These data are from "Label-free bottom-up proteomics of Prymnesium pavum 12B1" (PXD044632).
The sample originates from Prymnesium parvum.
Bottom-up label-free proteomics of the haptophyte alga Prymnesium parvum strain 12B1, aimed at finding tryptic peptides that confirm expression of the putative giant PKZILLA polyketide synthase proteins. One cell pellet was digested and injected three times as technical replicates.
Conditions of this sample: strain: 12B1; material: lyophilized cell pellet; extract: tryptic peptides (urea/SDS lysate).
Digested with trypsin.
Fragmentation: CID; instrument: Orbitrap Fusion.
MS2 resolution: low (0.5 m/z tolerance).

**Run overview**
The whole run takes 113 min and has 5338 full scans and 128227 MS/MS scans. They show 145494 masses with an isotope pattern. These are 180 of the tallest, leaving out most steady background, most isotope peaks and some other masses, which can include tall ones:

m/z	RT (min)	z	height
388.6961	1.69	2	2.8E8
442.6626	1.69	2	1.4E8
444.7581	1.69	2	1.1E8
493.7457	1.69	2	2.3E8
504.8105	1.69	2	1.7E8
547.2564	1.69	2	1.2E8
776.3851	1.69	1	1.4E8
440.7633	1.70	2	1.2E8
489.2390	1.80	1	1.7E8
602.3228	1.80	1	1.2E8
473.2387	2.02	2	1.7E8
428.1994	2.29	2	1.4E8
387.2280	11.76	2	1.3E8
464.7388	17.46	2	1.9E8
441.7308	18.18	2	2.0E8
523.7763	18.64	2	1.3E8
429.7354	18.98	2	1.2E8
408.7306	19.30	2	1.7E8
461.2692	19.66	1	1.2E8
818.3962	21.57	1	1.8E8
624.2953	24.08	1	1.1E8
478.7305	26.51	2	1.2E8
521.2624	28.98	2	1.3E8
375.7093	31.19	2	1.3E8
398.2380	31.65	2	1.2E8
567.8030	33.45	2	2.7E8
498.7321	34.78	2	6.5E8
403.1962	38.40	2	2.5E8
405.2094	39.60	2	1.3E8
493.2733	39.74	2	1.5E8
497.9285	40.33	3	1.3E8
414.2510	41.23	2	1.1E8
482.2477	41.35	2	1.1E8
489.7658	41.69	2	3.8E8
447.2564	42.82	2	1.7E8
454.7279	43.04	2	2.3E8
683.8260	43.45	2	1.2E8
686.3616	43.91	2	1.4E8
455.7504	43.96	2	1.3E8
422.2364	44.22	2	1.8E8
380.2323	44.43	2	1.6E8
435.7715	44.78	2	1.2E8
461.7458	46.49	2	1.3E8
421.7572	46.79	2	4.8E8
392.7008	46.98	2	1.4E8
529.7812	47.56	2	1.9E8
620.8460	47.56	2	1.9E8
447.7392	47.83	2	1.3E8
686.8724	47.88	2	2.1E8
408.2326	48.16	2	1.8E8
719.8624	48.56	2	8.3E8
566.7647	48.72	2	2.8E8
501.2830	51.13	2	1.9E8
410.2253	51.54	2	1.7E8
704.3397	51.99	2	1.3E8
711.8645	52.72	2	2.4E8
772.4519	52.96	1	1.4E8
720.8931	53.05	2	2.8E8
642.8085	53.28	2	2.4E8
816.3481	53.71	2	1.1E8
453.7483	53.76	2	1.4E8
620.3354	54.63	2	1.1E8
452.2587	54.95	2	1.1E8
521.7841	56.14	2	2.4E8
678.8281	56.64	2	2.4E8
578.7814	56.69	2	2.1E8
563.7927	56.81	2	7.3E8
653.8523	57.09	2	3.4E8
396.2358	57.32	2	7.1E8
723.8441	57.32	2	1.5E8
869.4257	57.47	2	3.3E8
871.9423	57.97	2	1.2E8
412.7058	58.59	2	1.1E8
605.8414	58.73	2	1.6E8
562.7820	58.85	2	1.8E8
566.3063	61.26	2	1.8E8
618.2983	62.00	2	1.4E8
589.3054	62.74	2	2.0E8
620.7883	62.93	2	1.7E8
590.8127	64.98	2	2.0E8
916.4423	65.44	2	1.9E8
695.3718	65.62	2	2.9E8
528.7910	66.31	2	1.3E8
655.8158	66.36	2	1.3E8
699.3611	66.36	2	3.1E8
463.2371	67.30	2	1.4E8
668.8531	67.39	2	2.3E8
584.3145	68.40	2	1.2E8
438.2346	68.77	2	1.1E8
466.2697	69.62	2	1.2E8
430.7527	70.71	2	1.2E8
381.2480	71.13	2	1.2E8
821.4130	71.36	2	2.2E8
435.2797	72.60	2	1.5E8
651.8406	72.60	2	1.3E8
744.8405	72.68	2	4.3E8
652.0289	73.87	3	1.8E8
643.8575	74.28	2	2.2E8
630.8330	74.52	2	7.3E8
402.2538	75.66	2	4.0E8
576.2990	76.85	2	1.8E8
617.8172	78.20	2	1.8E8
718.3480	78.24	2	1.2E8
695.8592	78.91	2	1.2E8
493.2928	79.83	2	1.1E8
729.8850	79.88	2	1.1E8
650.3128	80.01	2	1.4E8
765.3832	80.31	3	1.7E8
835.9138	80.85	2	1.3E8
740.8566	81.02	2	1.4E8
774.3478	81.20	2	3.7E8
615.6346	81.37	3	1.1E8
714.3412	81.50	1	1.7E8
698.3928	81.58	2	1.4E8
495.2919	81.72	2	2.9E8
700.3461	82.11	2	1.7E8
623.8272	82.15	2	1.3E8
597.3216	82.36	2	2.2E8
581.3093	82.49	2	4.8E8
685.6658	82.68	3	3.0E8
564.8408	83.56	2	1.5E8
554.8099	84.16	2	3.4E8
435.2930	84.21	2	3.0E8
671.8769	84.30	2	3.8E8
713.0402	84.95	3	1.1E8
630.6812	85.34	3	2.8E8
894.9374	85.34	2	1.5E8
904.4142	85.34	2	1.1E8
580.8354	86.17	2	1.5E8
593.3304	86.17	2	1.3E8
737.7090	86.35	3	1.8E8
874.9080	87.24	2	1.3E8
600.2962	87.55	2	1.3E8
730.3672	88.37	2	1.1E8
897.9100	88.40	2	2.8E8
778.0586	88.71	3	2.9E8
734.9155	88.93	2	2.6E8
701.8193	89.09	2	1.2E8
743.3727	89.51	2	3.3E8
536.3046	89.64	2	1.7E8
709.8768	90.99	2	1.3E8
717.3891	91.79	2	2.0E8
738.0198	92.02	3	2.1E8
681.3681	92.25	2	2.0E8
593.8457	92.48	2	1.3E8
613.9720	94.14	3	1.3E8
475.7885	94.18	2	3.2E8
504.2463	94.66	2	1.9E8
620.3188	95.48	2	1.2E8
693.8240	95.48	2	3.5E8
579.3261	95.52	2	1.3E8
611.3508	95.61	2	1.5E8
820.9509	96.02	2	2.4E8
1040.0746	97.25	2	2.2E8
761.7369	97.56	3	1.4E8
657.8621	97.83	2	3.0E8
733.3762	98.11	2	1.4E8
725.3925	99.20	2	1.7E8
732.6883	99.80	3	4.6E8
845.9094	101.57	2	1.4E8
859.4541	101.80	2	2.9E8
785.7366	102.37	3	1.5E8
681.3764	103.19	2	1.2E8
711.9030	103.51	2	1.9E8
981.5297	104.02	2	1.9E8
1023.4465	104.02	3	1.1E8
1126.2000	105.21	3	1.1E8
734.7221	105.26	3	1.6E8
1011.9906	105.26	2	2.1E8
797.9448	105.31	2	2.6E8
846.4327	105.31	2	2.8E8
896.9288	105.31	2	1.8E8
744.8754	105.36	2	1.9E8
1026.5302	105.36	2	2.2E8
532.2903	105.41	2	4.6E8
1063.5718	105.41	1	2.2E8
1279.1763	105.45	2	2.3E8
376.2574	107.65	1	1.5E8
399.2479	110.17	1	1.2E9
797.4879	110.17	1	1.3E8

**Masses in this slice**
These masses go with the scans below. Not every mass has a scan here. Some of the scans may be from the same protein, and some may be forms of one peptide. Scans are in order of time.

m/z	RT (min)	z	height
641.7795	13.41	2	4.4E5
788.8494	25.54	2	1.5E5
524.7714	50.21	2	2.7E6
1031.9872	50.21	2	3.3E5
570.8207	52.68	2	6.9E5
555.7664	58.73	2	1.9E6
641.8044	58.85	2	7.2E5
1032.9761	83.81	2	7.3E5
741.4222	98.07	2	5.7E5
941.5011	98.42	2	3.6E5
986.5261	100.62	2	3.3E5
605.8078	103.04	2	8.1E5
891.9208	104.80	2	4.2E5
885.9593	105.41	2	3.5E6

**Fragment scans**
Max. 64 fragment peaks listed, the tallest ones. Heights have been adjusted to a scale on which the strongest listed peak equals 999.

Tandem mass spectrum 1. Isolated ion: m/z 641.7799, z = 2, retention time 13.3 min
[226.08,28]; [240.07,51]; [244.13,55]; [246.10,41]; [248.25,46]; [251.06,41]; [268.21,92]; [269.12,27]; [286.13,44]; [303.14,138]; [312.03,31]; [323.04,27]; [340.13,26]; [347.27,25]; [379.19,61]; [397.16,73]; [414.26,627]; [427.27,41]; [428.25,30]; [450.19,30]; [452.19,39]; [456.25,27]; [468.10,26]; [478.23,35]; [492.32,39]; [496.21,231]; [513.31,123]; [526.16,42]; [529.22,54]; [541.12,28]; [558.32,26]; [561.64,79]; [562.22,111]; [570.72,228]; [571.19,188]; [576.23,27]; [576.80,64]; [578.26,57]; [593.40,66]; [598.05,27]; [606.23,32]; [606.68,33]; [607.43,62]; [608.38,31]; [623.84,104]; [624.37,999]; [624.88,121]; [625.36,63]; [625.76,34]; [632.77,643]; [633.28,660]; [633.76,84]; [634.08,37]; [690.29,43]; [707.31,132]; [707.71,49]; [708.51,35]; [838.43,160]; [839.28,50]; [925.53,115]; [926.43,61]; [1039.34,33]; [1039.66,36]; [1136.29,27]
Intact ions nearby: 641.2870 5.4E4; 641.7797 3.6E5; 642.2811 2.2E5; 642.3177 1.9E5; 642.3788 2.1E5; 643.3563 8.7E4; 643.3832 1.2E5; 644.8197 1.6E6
Annotation: 632.77: parent-H2O^2+ | 570.72: y10^2+ | 838.43: y7 | 707.31: y6 | 925.53: y8 | 593.40: y5 | 926.43: y8 M+1 | 244.13: b3 | 839.28: y7 M+1 | 248.25: y2 | 427.27: b5-H2O | 492.32: y4 | 1039.66: y9 | 226.08: b3-H2O | 558.32: b6-H2O | 340.13: b4-H2O
Matches:
1. AATNSMNTDETK (firm, 99%)
Source protein: Eukaryotic translation initiation factor 3 30 kDa subunit (AB1Y20_012717, A0AB34IJ95)

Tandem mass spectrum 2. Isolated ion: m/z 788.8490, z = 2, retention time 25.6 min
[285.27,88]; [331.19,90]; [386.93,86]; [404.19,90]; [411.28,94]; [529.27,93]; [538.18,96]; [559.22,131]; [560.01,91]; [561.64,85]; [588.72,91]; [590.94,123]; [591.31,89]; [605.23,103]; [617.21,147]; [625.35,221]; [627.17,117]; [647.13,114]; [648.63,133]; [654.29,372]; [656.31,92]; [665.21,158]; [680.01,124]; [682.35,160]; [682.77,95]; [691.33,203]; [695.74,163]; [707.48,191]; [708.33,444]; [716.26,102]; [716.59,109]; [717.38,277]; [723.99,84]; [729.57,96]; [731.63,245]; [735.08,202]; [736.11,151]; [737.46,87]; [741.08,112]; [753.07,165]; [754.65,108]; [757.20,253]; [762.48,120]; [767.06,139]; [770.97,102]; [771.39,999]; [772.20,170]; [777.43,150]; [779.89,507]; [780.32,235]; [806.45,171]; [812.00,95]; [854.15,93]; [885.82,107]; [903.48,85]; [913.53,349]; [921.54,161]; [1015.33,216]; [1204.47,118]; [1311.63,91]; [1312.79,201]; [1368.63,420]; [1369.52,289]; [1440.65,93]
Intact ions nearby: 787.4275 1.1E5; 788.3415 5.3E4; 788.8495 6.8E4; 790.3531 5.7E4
Annotation: 771.39: b8 | 779.89: parent-H2O^2+ | 1368.63: y14 | 913.53: b10 | 1369.52: y14 M+1 | 717.38: y7-H2O | 806.45: y8 | 772.20: b8 M+1 | 921.54: y9 | 1204.47: b13 | 656.31: b7 | 1311.63: y13 | 903.48: y9-H2O
Matches:
1. HAGSSSEDAAGYAPTR (good, 90%)
Source protein: Uncharacterized protein (AB1Y20_003459, A0AB34JBW2)

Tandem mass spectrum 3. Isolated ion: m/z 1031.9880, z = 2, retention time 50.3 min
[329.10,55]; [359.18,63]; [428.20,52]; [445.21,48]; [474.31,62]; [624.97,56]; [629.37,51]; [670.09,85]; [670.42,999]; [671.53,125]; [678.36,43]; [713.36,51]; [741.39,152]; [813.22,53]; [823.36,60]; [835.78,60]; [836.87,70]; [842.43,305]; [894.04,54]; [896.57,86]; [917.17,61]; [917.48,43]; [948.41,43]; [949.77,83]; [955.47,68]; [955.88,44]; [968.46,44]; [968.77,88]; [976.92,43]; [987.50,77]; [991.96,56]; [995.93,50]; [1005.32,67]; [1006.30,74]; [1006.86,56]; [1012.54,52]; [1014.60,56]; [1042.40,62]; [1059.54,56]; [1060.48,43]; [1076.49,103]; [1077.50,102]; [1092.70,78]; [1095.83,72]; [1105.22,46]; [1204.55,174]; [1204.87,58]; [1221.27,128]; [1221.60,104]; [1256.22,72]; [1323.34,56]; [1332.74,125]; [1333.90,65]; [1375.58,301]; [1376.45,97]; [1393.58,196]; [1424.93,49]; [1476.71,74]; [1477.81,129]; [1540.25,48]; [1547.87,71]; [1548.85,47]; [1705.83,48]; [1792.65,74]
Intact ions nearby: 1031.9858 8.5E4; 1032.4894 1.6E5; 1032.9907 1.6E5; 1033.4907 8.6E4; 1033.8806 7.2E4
Annotation: 670.42: y6 | 842.43: y8 | 1375.58: b16-H2O | 1393.58: b16 | 1204.55: y11 | 741.39: y7 | 1221.27: b14 | 671.53: y6 M+1 | 1332.74: y13 | 1076.49: y10 | 1376.45: b16-H2O M+1 | 1476.71: y15 | 1547.87: y16 | 1005.32: y9 | 1333.90: y13 M+1 | 359.18: y3 | 474.31: y4 | 1059.54: y10-NH3 | 428.20: b5-NH3 | 713.36: b9-H2O | 445.21: b5 | 1705.83: y18 | 1548.85: y16 M+1 | 1060.48: y10-NH3 M+1
Matches:
1. AQSASAAGSGAQAYTAPVDSPR (firm, 99%)
Source protein: WW domain-containing protein (AB1Y20_023144, A0AB34JDW2)

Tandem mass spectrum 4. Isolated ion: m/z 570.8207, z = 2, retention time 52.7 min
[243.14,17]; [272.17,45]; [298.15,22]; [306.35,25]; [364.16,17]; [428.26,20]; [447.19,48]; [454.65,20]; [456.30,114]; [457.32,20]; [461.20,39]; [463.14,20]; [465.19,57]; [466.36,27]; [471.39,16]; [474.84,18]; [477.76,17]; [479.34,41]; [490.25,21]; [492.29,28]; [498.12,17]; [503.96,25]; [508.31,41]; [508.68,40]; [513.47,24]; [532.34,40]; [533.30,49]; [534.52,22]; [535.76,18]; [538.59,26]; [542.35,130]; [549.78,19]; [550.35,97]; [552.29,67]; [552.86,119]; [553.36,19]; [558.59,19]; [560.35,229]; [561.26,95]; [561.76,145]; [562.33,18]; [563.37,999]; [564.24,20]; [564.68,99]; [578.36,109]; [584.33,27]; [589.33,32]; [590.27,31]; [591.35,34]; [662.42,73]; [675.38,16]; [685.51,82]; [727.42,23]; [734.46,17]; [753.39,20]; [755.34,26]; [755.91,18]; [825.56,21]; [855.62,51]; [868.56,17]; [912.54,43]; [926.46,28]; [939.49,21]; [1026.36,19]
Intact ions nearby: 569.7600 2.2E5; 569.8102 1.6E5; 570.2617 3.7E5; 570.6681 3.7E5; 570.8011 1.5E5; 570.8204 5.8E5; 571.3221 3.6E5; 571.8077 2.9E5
Annotation: 563.37: y5 | 560.35: b5-H2O | 561.76: parent-H2O^2+ | 578.36: b5 | 550.35: a5 | 561.26: b5-H2O M+1 | 662.42: y6 | 272.17: y2 | 479.34: b4 | 461.20: b4-H2O | 926.46: y8 | 298.15: b3-H2O | 825.56: y7 | 564.24: y5 M+1 | 675.38: b6
Matches:
1. LTTYVPPPPR (firm, 99%)
Source protein: Flavodoxin-like fold domain-containing protein (AB1Y20_009048, A0AB34K2Q6)

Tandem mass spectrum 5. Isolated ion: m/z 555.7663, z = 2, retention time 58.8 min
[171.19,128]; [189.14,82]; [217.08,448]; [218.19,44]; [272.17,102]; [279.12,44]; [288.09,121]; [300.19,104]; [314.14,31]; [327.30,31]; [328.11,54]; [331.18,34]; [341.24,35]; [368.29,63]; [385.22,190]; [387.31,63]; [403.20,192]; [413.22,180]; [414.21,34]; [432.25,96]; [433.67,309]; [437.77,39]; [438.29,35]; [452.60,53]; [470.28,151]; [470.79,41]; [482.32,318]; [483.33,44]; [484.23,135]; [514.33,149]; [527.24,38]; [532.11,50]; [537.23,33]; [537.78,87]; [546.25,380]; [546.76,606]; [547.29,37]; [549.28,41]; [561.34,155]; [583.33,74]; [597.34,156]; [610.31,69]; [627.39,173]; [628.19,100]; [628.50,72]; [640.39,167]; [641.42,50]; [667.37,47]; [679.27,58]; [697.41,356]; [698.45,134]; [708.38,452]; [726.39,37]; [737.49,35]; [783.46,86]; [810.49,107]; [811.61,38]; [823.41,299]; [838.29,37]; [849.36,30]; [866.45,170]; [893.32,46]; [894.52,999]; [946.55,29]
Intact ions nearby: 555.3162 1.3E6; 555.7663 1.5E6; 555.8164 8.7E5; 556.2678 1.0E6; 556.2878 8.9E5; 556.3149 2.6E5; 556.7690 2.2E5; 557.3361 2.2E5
Annotation: 894.52: y8 | 546.76: parent-H2O^2+ | 708.38: y6 | 217.08: b2 | 823.41: y7 | 403.20: b4 | 385.22: b4-H2O | 561.34: y5 | 288.09: b3 | 272.17: y5-H2O^2+ | 432.25: y4 | 189.14: a2 | 679.27: b6 | 532.11: b5-H2O | 893.32: b8 | 218.19: y2 | 331.18: y3 | 314.14: y3-NH3 | 946.55: b9-H2O
Matches:
1. TDADFETLAK (firm, 99%)
Source protein: Eukaryotic translation initiation factor 3 30 kDa subunit (AB1Y20_012717, A0AB34IJ95)

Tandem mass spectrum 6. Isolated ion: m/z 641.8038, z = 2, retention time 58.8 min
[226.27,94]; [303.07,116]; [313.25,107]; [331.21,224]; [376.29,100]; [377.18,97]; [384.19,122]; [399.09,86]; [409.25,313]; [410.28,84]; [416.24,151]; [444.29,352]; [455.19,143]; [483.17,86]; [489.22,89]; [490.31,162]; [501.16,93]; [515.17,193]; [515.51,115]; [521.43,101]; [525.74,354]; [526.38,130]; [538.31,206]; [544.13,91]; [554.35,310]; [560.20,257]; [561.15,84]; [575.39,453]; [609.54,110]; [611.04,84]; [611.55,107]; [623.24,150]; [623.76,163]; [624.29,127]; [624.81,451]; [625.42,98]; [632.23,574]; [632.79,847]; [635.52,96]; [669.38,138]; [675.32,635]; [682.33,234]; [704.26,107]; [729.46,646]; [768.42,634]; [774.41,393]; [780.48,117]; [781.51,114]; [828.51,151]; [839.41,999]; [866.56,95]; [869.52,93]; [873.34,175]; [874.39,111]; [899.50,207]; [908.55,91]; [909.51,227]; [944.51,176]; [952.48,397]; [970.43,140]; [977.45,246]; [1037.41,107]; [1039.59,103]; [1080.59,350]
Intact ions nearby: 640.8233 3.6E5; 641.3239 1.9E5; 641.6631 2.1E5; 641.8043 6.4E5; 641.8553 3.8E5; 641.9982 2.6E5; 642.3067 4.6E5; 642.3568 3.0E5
Annotation: 839.41: y7 | 632.79: parent-H2O^2+ | 768.42: y6 | 952.48: y8 | 444.29: b5 | 1080.59: y10 | 409.25: y3 | 331.21: b4 | 538.31: y4 | 416.24: a5 | 1037.41: b10 | 313.25: b4-H2O | 410.28: y3 M+1
Matches:
1. AMGALAETEYAR (firm, 99%)
Source protein: WW domain-containing protein (AB1Y20_023144, A0AB34JDW2)

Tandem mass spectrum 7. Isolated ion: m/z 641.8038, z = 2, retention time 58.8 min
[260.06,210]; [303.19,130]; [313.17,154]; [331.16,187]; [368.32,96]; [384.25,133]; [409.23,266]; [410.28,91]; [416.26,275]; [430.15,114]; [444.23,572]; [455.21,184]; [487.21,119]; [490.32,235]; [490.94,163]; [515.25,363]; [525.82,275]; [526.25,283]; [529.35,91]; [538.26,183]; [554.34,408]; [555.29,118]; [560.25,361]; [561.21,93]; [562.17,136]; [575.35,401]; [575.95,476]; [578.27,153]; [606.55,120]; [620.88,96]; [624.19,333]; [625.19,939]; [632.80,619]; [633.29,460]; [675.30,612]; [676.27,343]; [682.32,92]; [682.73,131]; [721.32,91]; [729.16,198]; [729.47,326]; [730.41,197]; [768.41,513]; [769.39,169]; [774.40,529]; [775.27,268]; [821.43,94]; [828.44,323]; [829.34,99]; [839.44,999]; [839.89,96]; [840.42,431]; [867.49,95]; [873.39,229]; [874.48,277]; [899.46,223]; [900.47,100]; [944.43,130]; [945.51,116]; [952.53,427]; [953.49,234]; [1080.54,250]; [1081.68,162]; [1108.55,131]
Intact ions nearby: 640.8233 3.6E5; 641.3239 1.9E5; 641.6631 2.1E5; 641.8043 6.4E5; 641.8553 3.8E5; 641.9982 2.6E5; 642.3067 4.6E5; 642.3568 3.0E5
Same precursor as scan 6 and at about the same time. Shared peaks include that scan's b4, b5, y3, y4, y6, y7, y8 and y10.
Annotation: 839.44: y7 | 632.80: parent-H2O^2+ | 444.23: b5 | 768.41: y6 | 952.53: y8 | 515.25: b6 | 874.48: b9 | 416.26: a5 | 409.23: y3 | 1080.54: y10 | 953.49: y8 M+1 | 260.06: b3 | 331.16: b4 | 538.26: y4 | 769.39: y6 M+1 | 1081.68: y10 M+1 | 313.17: b4-H2O | 1108.55: b11 | 303.19: a4 | 606.55: y11^2+ | 821.43: y7-H2O | 410.28: y3 M+1
Matches:
1. AMGALAETEYAR (firm, 99%)
Source protein: WW domain-containing protein (AB1Y20_023144, A0AB34JDW2)

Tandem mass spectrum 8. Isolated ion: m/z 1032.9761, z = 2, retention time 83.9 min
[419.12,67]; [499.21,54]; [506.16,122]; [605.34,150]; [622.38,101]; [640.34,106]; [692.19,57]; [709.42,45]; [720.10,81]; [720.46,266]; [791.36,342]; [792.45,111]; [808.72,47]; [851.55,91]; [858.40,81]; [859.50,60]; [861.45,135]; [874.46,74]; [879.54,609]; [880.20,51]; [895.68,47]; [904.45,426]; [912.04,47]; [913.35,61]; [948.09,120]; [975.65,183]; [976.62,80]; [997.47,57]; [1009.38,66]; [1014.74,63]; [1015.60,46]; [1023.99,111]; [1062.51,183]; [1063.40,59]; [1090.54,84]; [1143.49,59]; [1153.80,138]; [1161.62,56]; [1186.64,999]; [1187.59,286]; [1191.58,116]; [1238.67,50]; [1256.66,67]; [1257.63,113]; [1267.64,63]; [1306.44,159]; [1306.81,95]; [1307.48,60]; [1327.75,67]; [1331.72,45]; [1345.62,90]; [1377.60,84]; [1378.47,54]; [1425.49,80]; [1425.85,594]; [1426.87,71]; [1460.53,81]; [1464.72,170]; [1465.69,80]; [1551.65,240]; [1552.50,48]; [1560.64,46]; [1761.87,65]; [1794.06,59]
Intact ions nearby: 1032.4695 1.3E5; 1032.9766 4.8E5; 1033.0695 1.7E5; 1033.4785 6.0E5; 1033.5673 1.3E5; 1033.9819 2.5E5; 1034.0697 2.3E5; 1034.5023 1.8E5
Annotation: 904.45: y8 | 791.36: y7 | 720.46: y6 | 1551.65: y15 | 1062.51: y10 | 975.65: y9 | 1464.72: y14 | 1306.44: y12 | 605.34: y5 | 506.16: y4 | 1191.58: y11 | 1023.99: parent-H2O^2+ | 792.45: y7 M+1 | 1345.62: b14 | 1377.60: y13 | 1090.54: b11 | 1460.53: b15 | 1465.69: y14 M+1 | 874.46: b9 | 1256.66: b13-H2O | 419.12: y3 | 1327.75: b14-H2O | 1761.87: b18 | 1063.40: y10 M+1 | 1143.49: b12-H2O | 1161.62: b12 | 1378.47: y13 M+1 | 1552.50: y15 M+1 | 912.04: y18^2+
Matches:
1. IEGTLSSADESALADVSDER (firm, 99%)
Source protein: WW domain-containing protein (AB1Y20_023144, A0AB34JDW2)

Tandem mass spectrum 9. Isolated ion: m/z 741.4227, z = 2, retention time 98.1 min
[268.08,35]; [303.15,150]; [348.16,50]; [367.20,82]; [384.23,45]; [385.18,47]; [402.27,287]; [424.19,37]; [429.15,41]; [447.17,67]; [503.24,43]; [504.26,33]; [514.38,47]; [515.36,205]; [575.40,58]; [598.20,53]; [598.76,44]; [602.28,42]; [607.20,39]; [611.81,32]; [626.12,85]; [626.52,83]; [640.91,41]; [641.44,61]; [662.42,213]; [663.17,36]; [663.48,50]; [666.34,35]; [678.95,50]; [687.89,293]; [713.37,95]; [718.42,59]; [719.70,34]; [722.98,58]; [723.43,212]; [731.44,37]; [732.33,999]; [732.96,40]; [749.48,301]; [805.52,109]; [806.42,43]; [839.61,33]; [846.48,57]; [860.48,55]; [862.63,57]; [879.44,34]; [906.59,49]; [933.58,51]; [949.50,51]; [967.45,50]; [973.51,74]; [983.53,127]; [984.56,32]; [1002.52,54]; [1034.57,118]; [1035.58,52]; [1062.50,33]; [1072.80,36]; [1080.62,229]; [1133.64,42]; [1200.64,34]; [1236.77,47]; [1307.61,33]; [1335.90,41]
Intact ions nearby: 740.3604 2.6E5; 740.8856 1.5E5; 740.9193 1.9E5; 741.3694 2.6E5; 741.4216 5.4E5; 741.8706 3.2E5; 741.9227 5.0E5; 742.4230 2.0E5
Annotation: 732.33: parent-H2O^2+ | 1034.57: y10 | 805.52: y7 | 447.17: b4 | 718.42: y6 | 575.40: b6 | 860.48: b9 | 1035.58: y10 M+1 | 348.16: b3 | 906.59: y8 | 806.42: y7 M+1 | 1133.64: y11 | 640.91: y12^2+ | 429.15: b4-H2O | 504.26: b5
Matches:
1. SLFVGATSPYLVVK isolated at M+1 (firm, 99%)
Source protein: HECT-type E3 ubiquitin transferase (AB1Y20_020551, A0AB34JUW3)

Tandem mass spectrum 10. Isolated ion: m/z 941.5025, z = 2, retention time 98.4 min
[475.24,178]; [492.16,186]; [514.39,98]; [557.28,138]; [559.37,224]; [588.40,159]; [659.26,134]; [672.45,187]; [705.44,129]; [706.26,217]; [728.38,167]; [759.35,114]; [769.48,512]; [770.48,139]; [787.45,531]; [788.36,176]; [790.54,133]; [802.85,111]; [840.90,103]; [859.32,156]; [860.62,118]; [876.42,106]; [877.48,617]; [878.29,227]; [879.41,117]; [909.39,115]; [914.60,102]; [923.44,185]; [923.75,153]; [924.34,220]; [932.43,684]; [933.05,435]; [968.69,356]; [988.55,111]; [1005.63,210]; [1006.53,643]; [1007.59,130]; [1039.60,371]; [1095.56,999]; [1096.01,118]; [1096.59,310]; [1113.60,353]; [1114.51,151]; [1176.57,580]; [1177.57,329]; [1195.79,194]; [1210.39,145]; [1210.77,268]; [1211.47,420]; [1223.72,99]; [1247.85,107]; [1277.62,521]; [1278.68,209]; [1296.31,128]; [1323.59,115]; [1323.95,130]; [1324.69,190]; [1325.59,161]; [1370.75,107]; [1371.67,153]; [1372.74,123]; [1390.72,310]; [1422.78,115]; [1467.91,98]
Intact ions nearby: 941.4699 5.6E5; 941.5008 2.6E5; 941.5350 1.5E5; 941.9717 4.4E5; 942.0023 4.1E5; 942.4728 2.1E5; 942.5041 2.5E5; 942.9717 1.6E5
Annotation: 1095.56: y11 | 932.43: parent-H2O^2+ | 787.45: b8 | 769.48: y7 | 1113.60: b12 | 1210.77: b13 or y12 | 559.37: b6 | 672.45: y6 or b7 | 788.36: b8 M+1 | 1114.51: b12 M+1 | 770.48: y7 M+1 | 557.28: y5 | 1422.78: y14 or b15 | 1323.59: y13
Matches:
1. FLGAAVLDPSAAPDPTLAR (good, 90%)
Source protein: WW domain-containing protein (AB1Y20_023144, A0AB34JDW2)

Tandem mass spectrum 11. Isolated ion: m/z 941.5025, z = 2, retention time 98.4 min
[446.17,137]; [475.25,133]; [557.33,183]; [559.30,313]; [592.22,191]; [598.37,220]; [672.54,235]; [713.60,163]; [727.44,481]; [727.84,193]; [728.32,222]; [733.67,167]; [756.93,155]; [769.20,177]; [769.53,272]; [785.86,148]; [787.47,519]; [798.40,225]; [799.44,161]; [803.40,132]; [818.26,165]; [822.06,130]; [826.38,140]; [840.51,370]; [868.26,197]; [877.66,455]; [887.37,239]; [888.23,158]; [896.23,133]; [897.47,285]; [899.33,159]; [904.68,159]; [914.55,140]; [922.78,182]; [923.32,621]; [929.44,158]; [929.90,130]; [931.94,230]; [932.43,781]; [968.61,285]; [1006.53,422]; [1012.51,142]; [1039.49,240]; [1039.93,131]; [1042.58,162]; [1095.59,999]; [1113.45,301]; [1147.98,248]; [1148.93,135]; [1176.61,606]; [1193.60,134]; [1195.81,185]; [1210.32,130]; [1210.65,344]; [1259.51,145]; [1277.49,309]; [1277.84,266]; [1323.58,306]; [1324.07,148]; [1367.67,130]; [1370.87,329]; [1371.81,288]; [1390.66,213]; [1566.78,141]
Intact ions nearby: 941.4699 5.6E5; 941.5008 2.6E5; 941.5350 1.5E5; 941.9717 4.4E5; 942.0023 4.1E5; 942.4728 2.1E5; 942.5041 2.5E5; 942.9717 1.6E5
Same precursor as scan 10 and at about the same time. The peaks in common include scan 10's b6, b8, b12, y5, y11 and y13.
Annotation: 1095.59: y11 | 932.43: parent-H2O^2+ | 787.47: b8 | 840.51: y8 | 1210.65: y12 | 559.30: b6 | 1323.58: y13 | 1113.45: b12 | 769.53: y7 or b8-H2O | 672.54: y6 or b7 | 868.26: y18^2+ | 557.33: y5 | 1042.58: b11
Matches:
1. FLGAAVLDPSAAPDPTLAR (good, 90%)
Source protein: WW domain-containing protein (AB1Y20_023144, A0AB34JDW2)

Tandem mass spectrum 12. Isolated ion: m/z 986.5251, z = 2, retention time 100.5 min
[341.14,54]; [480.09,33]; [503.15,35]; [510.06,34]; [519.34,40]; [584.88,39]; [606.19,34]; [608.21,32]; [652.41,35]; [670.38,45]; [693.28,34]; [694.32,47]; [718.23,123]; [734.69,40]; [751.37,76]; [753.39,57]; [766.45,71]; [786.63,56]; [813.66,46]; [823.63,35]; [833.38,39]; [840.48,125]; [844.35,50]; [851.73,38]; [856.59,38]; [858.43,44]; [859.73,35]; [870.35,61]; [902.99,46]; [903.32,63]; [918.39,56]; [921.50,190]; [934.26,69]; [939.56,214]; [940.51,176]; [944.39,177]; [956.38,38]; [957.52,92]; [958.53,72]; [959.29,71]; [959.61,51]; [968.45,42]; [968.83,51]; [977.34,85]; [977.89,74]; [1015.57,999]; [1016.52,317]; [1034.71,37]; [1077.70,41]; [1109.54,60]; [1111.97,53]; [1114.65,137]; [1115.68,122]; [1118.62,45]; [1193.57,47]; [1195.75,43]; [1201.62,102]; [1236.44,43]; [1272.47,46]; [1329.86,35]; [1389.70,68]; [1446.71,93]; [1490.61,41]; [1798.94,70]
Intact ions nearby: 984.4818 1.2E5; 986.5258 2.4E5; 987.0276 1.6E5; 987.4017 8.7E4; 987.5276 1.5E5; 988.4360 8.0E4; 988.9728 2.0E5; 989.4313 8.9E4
Annotation: 1015.57: y9 | 1016.52: y9 M+1 | 939.56: b10-H2O | 1114.65: y10 | 840.48: b9-H2O | 718.23: y6 | 1115.68: y10 M+1 | 1201.62: y11 | 1446.71: y14 | 957.52: b10 | 977.34: parent-H2O^2+ | 958.53: b10 M+1 | 1389.70: y13 | 753.39: b8-H2O | 918.39: y8 | 670.38: b7 | 858.43: b9 | 519.34: y4 | 652.41: b7-H2O
Matches:
1. LLDALGSTSVPTVQAALC[Carbamidomethyl]R (firm, 99%)
Source protein: WW domain-containing protein (AB1Y20_023144, A0AB34JDW2)

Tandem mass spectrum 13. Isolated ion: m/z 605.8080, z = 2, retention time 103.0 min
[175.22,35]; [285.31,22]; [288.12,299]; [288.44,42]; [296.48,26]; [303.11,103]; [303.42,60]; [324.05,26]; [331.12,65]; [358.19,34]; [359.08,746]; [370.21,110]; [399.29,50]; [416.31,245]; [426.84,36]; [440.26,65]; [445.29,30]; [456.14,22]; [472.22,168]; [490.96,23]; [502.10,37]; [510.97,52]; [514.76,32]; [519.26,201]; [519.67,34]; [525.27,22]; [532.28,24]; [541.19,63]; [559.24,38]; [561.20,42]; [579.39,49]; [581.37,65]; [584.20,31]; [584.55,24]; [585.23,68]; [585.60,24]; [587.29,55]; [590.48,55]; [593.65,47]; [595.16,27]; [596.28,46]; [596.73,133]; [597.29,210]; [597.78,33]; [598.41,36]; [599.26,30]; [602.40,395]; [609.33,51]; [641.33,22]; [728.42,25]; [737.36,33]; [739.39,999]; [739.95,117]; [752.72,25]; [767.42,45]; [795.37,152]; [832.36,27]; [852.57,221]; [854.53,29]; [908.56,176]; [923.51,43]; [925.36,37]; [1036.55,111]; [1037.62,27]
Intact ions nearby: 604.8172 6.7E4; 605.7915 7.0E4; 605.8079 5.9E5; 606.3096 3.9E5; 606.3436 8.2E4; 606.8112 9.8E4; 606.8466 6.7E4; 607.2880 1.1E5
Annotation: 739.39: y5 | 359.08: b3 | 602.40: y4 | 288.12: b2 | 416.31: y3 | 852.57: y6 | 908.56: b7 | 472.22: b4 | 795.37: b6 | 596.73: parent-H2O^2+ | 1036.55: b8 | 370.21: y5^2+ | 303.11: y2 | 581.37: a5 | 331.12: a3 | 609.33: b5 | 399.29: y3-NH3 | 767.42: a6 | 923.51: y7 | 175.22: y1
Matches:
1. [Acetyl]-MNALHWLQR (firm, 99%)
Source protein: Flavodoxin-like fold domain-containing protein (AB1Y20_009048, A0AB34K2Q6)

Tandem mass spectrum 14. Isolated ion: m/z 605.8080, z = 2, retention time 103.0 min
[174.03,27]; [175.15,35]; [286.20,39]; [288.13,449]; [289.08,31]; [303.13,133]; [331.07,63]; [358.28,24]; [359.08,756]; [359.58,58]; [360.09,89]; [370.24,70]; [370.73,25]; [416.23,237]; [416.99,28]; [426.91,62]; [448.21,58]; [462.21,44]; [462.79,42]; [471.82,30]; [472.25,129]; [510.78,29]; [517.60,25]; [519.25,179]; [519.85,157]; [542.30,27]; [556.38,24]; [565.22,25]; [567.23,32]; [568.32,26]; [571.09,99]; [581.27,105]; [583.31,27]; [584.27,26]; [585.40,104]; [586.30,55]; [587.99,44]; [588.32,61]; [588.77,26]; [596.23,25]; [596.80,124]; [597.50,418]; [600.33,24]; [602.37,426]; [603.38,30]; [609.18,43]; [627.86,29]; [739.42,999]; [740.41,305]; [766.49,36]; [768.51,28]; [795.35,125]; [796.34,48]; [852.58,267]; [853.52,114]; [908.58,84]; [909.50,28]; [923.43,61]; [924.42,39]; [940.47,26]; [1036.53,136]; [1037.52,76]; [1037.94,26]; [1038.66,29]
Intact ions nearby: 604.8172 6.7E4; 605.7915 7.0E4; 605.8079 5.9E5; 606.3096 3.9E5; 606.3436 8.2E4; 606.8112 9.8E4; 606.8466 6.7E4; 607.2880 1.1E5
Same precursor as scan 13 and at about the same time. The peaks in common include that scan's b8, y1, y2, y3, y4, y5, y5^2+ and y6.
Annotation: 739.42: y5 | 359.08: b3 | 288.13: b2 | 602.37: y4 | 740.41: y5 M+1 | 852.58: y6 | 416.23: y3 | 519.25: y8^2+ or b8^2+ | 1036.53: b8 | 303.13: y2 | 472.25: b4 | 795.35: b6 | 596.80: parent-H2O^2+ | 853.52: y6 M+1 | 581.27: a5 | 585.40: y4-NH3 | 908.58: b7 | 370.24: y5^2+ | 331.07: a3 | 426.91: y6^2+ | 796.34: b6 M+1 | 286.20: y2-NH3 | 175.15: y1 | 603.38: y4 M+1 | 909.50: b7 M+1 | 174.03: b1
Matches:
1. [Acetyl]-MNALHWLQR (firm, 99%)
Source protein: Flavodoxin-like fold domain-containing protein (AB1Y20_009048, A0AB34K2Q6)

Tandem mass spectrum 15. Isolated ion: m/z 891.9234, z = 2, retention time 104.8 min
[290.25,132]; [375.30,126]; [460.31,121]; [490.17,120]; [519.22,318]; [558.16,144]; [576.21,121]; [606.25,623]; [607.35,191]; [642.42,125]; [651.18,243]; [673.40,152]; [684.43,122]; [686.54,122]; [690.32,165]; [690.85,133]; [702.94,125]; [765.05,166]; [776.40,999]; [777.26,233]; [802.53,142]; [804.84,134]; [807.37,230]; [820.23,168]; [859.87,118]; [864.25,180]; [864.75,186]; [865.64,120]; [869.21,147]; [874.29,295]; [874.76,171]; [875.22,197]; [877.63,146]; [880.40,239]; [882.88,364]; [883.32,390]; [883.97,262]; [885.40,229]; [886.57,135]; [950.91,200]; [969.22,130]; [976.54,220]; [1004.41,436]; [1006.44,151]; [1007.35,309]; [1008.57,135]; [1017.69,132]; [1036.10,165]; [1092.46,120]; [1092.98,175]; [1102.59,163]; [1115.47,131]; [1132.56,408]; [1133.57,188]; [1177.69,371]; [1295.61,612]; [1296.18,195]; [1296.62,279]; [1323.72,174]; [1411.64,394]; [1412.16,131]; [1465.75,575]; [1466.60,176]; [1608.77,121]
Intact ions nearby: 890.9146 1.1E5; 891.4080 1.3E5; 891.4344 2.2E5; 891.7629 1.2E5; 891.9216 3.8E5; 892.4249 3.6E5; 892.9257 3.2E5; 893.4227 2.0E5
Annotation: 776.40: y7 | 606.25: y5 | 1295.61: y11 | 1465.75: y13 | 1004.41: y9 | 1132.56: y10 | 883.32: parent-H2O^2+ | 1177.69: b10 | 519.22: y4 | 1007.35: b8 | 651.18: b5 | 777.26: y7 M+1 | 607.35: y5 M+1 | 1133.57: y10 M+1 | 1466.60: y13 M+1 | 290.25: a2 | 1115.47: y10-NH3 | 1608.77: b14 | 460.31: a4
Matches:
1. WMGLYQLDGLSQSER (firm, 99%)
Source protein: Flavodoxin-like fold domain-containing protein (AB1Y20_009048, A0AB34K2Q6)

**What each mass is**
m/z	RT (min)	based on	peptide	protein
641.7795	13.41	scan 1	AATNSMNTDETK	Eukaryotic translation initiation factor 3 30 kDa subunit (A0AB34IJ95)
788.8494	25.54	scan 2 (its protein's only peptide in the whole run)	HAGSSSEDAAGYAPTR	Uncharacterized protein (A0AB34JBW2) (rests on one peptide)
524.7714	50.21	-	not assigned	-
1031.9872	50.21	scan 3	AQSASAAGSGAQAYTAPVDSPR	WW domain-containing protein (A0AB34JDW2)
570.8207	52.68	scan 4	LTTYVPPPPR	Flavodoxin-like fold domain-containing protein (A0AB34K2Q6)
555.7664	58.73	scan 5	TDADFETLAK	Eukaryotic translation initiation factor 3 30 kDa subunit (A0AB34IJ95)
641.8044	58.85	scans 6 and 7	AMGALAETEYAR	WW domain-containing protein (A0AB34JDW2)
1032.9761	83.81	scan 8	IEGTLSSADESALADVSDER	WW domain-containing protein (A0AB34JDW2)
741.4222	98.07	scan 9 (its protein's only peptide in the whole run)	SLFVGATSPYLVVK isolated at M+1	HECT-type E3 ubiquitin transferase (A0AB34JUW3) (rests on one peptide)
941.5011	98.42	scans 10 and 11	FLGAAVLDPSAAPDPTLAR	WW domain-containing protein (A0AB34JDW2)
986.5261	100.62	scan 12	LLDALGSTSVPTVQAALC[Carbamidomethyl]R	WW domain-containing protein (A0AB34JDW2)
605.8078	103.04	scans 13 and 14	[Acetyl]-MNALHWLQR	Flavodoxin-like fold domain-containing protein (A0AB34K2Q6)
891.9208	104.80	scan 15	WMGLYQLDGLSQSER	Flavodoxin-like fold domain-containing protein (A0AB34K2Q6)
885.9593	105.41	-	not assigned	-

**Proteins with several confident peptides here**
- Scans 1 and 5: 2 peptides of Eukaryotic translation initiation factor 3 30 kDa subunit (AB1Y20_012717, A0AB34IJ95). These scans cover residues 137-146 and 171-182 of its 238 residues.
- Scans 3, 6, 7, 8, 10, 11 and 12: 5 peptides of WW domain-containing protein (AB1Y20_023144, A0AB34JDW2). These scans cover residues 32-53, 253-272, 277-295, 923-941 and 1007-1018 of its 1145 residues.
- Scans 4, 13, 14 and 15: 3 peptides of Flavodoxin-like fold domain-containing protein (AB1Y20_009048, A0AB34K2Q6). These scans cover residues 1-9, 14-23 and 216-230 of its 244 residues.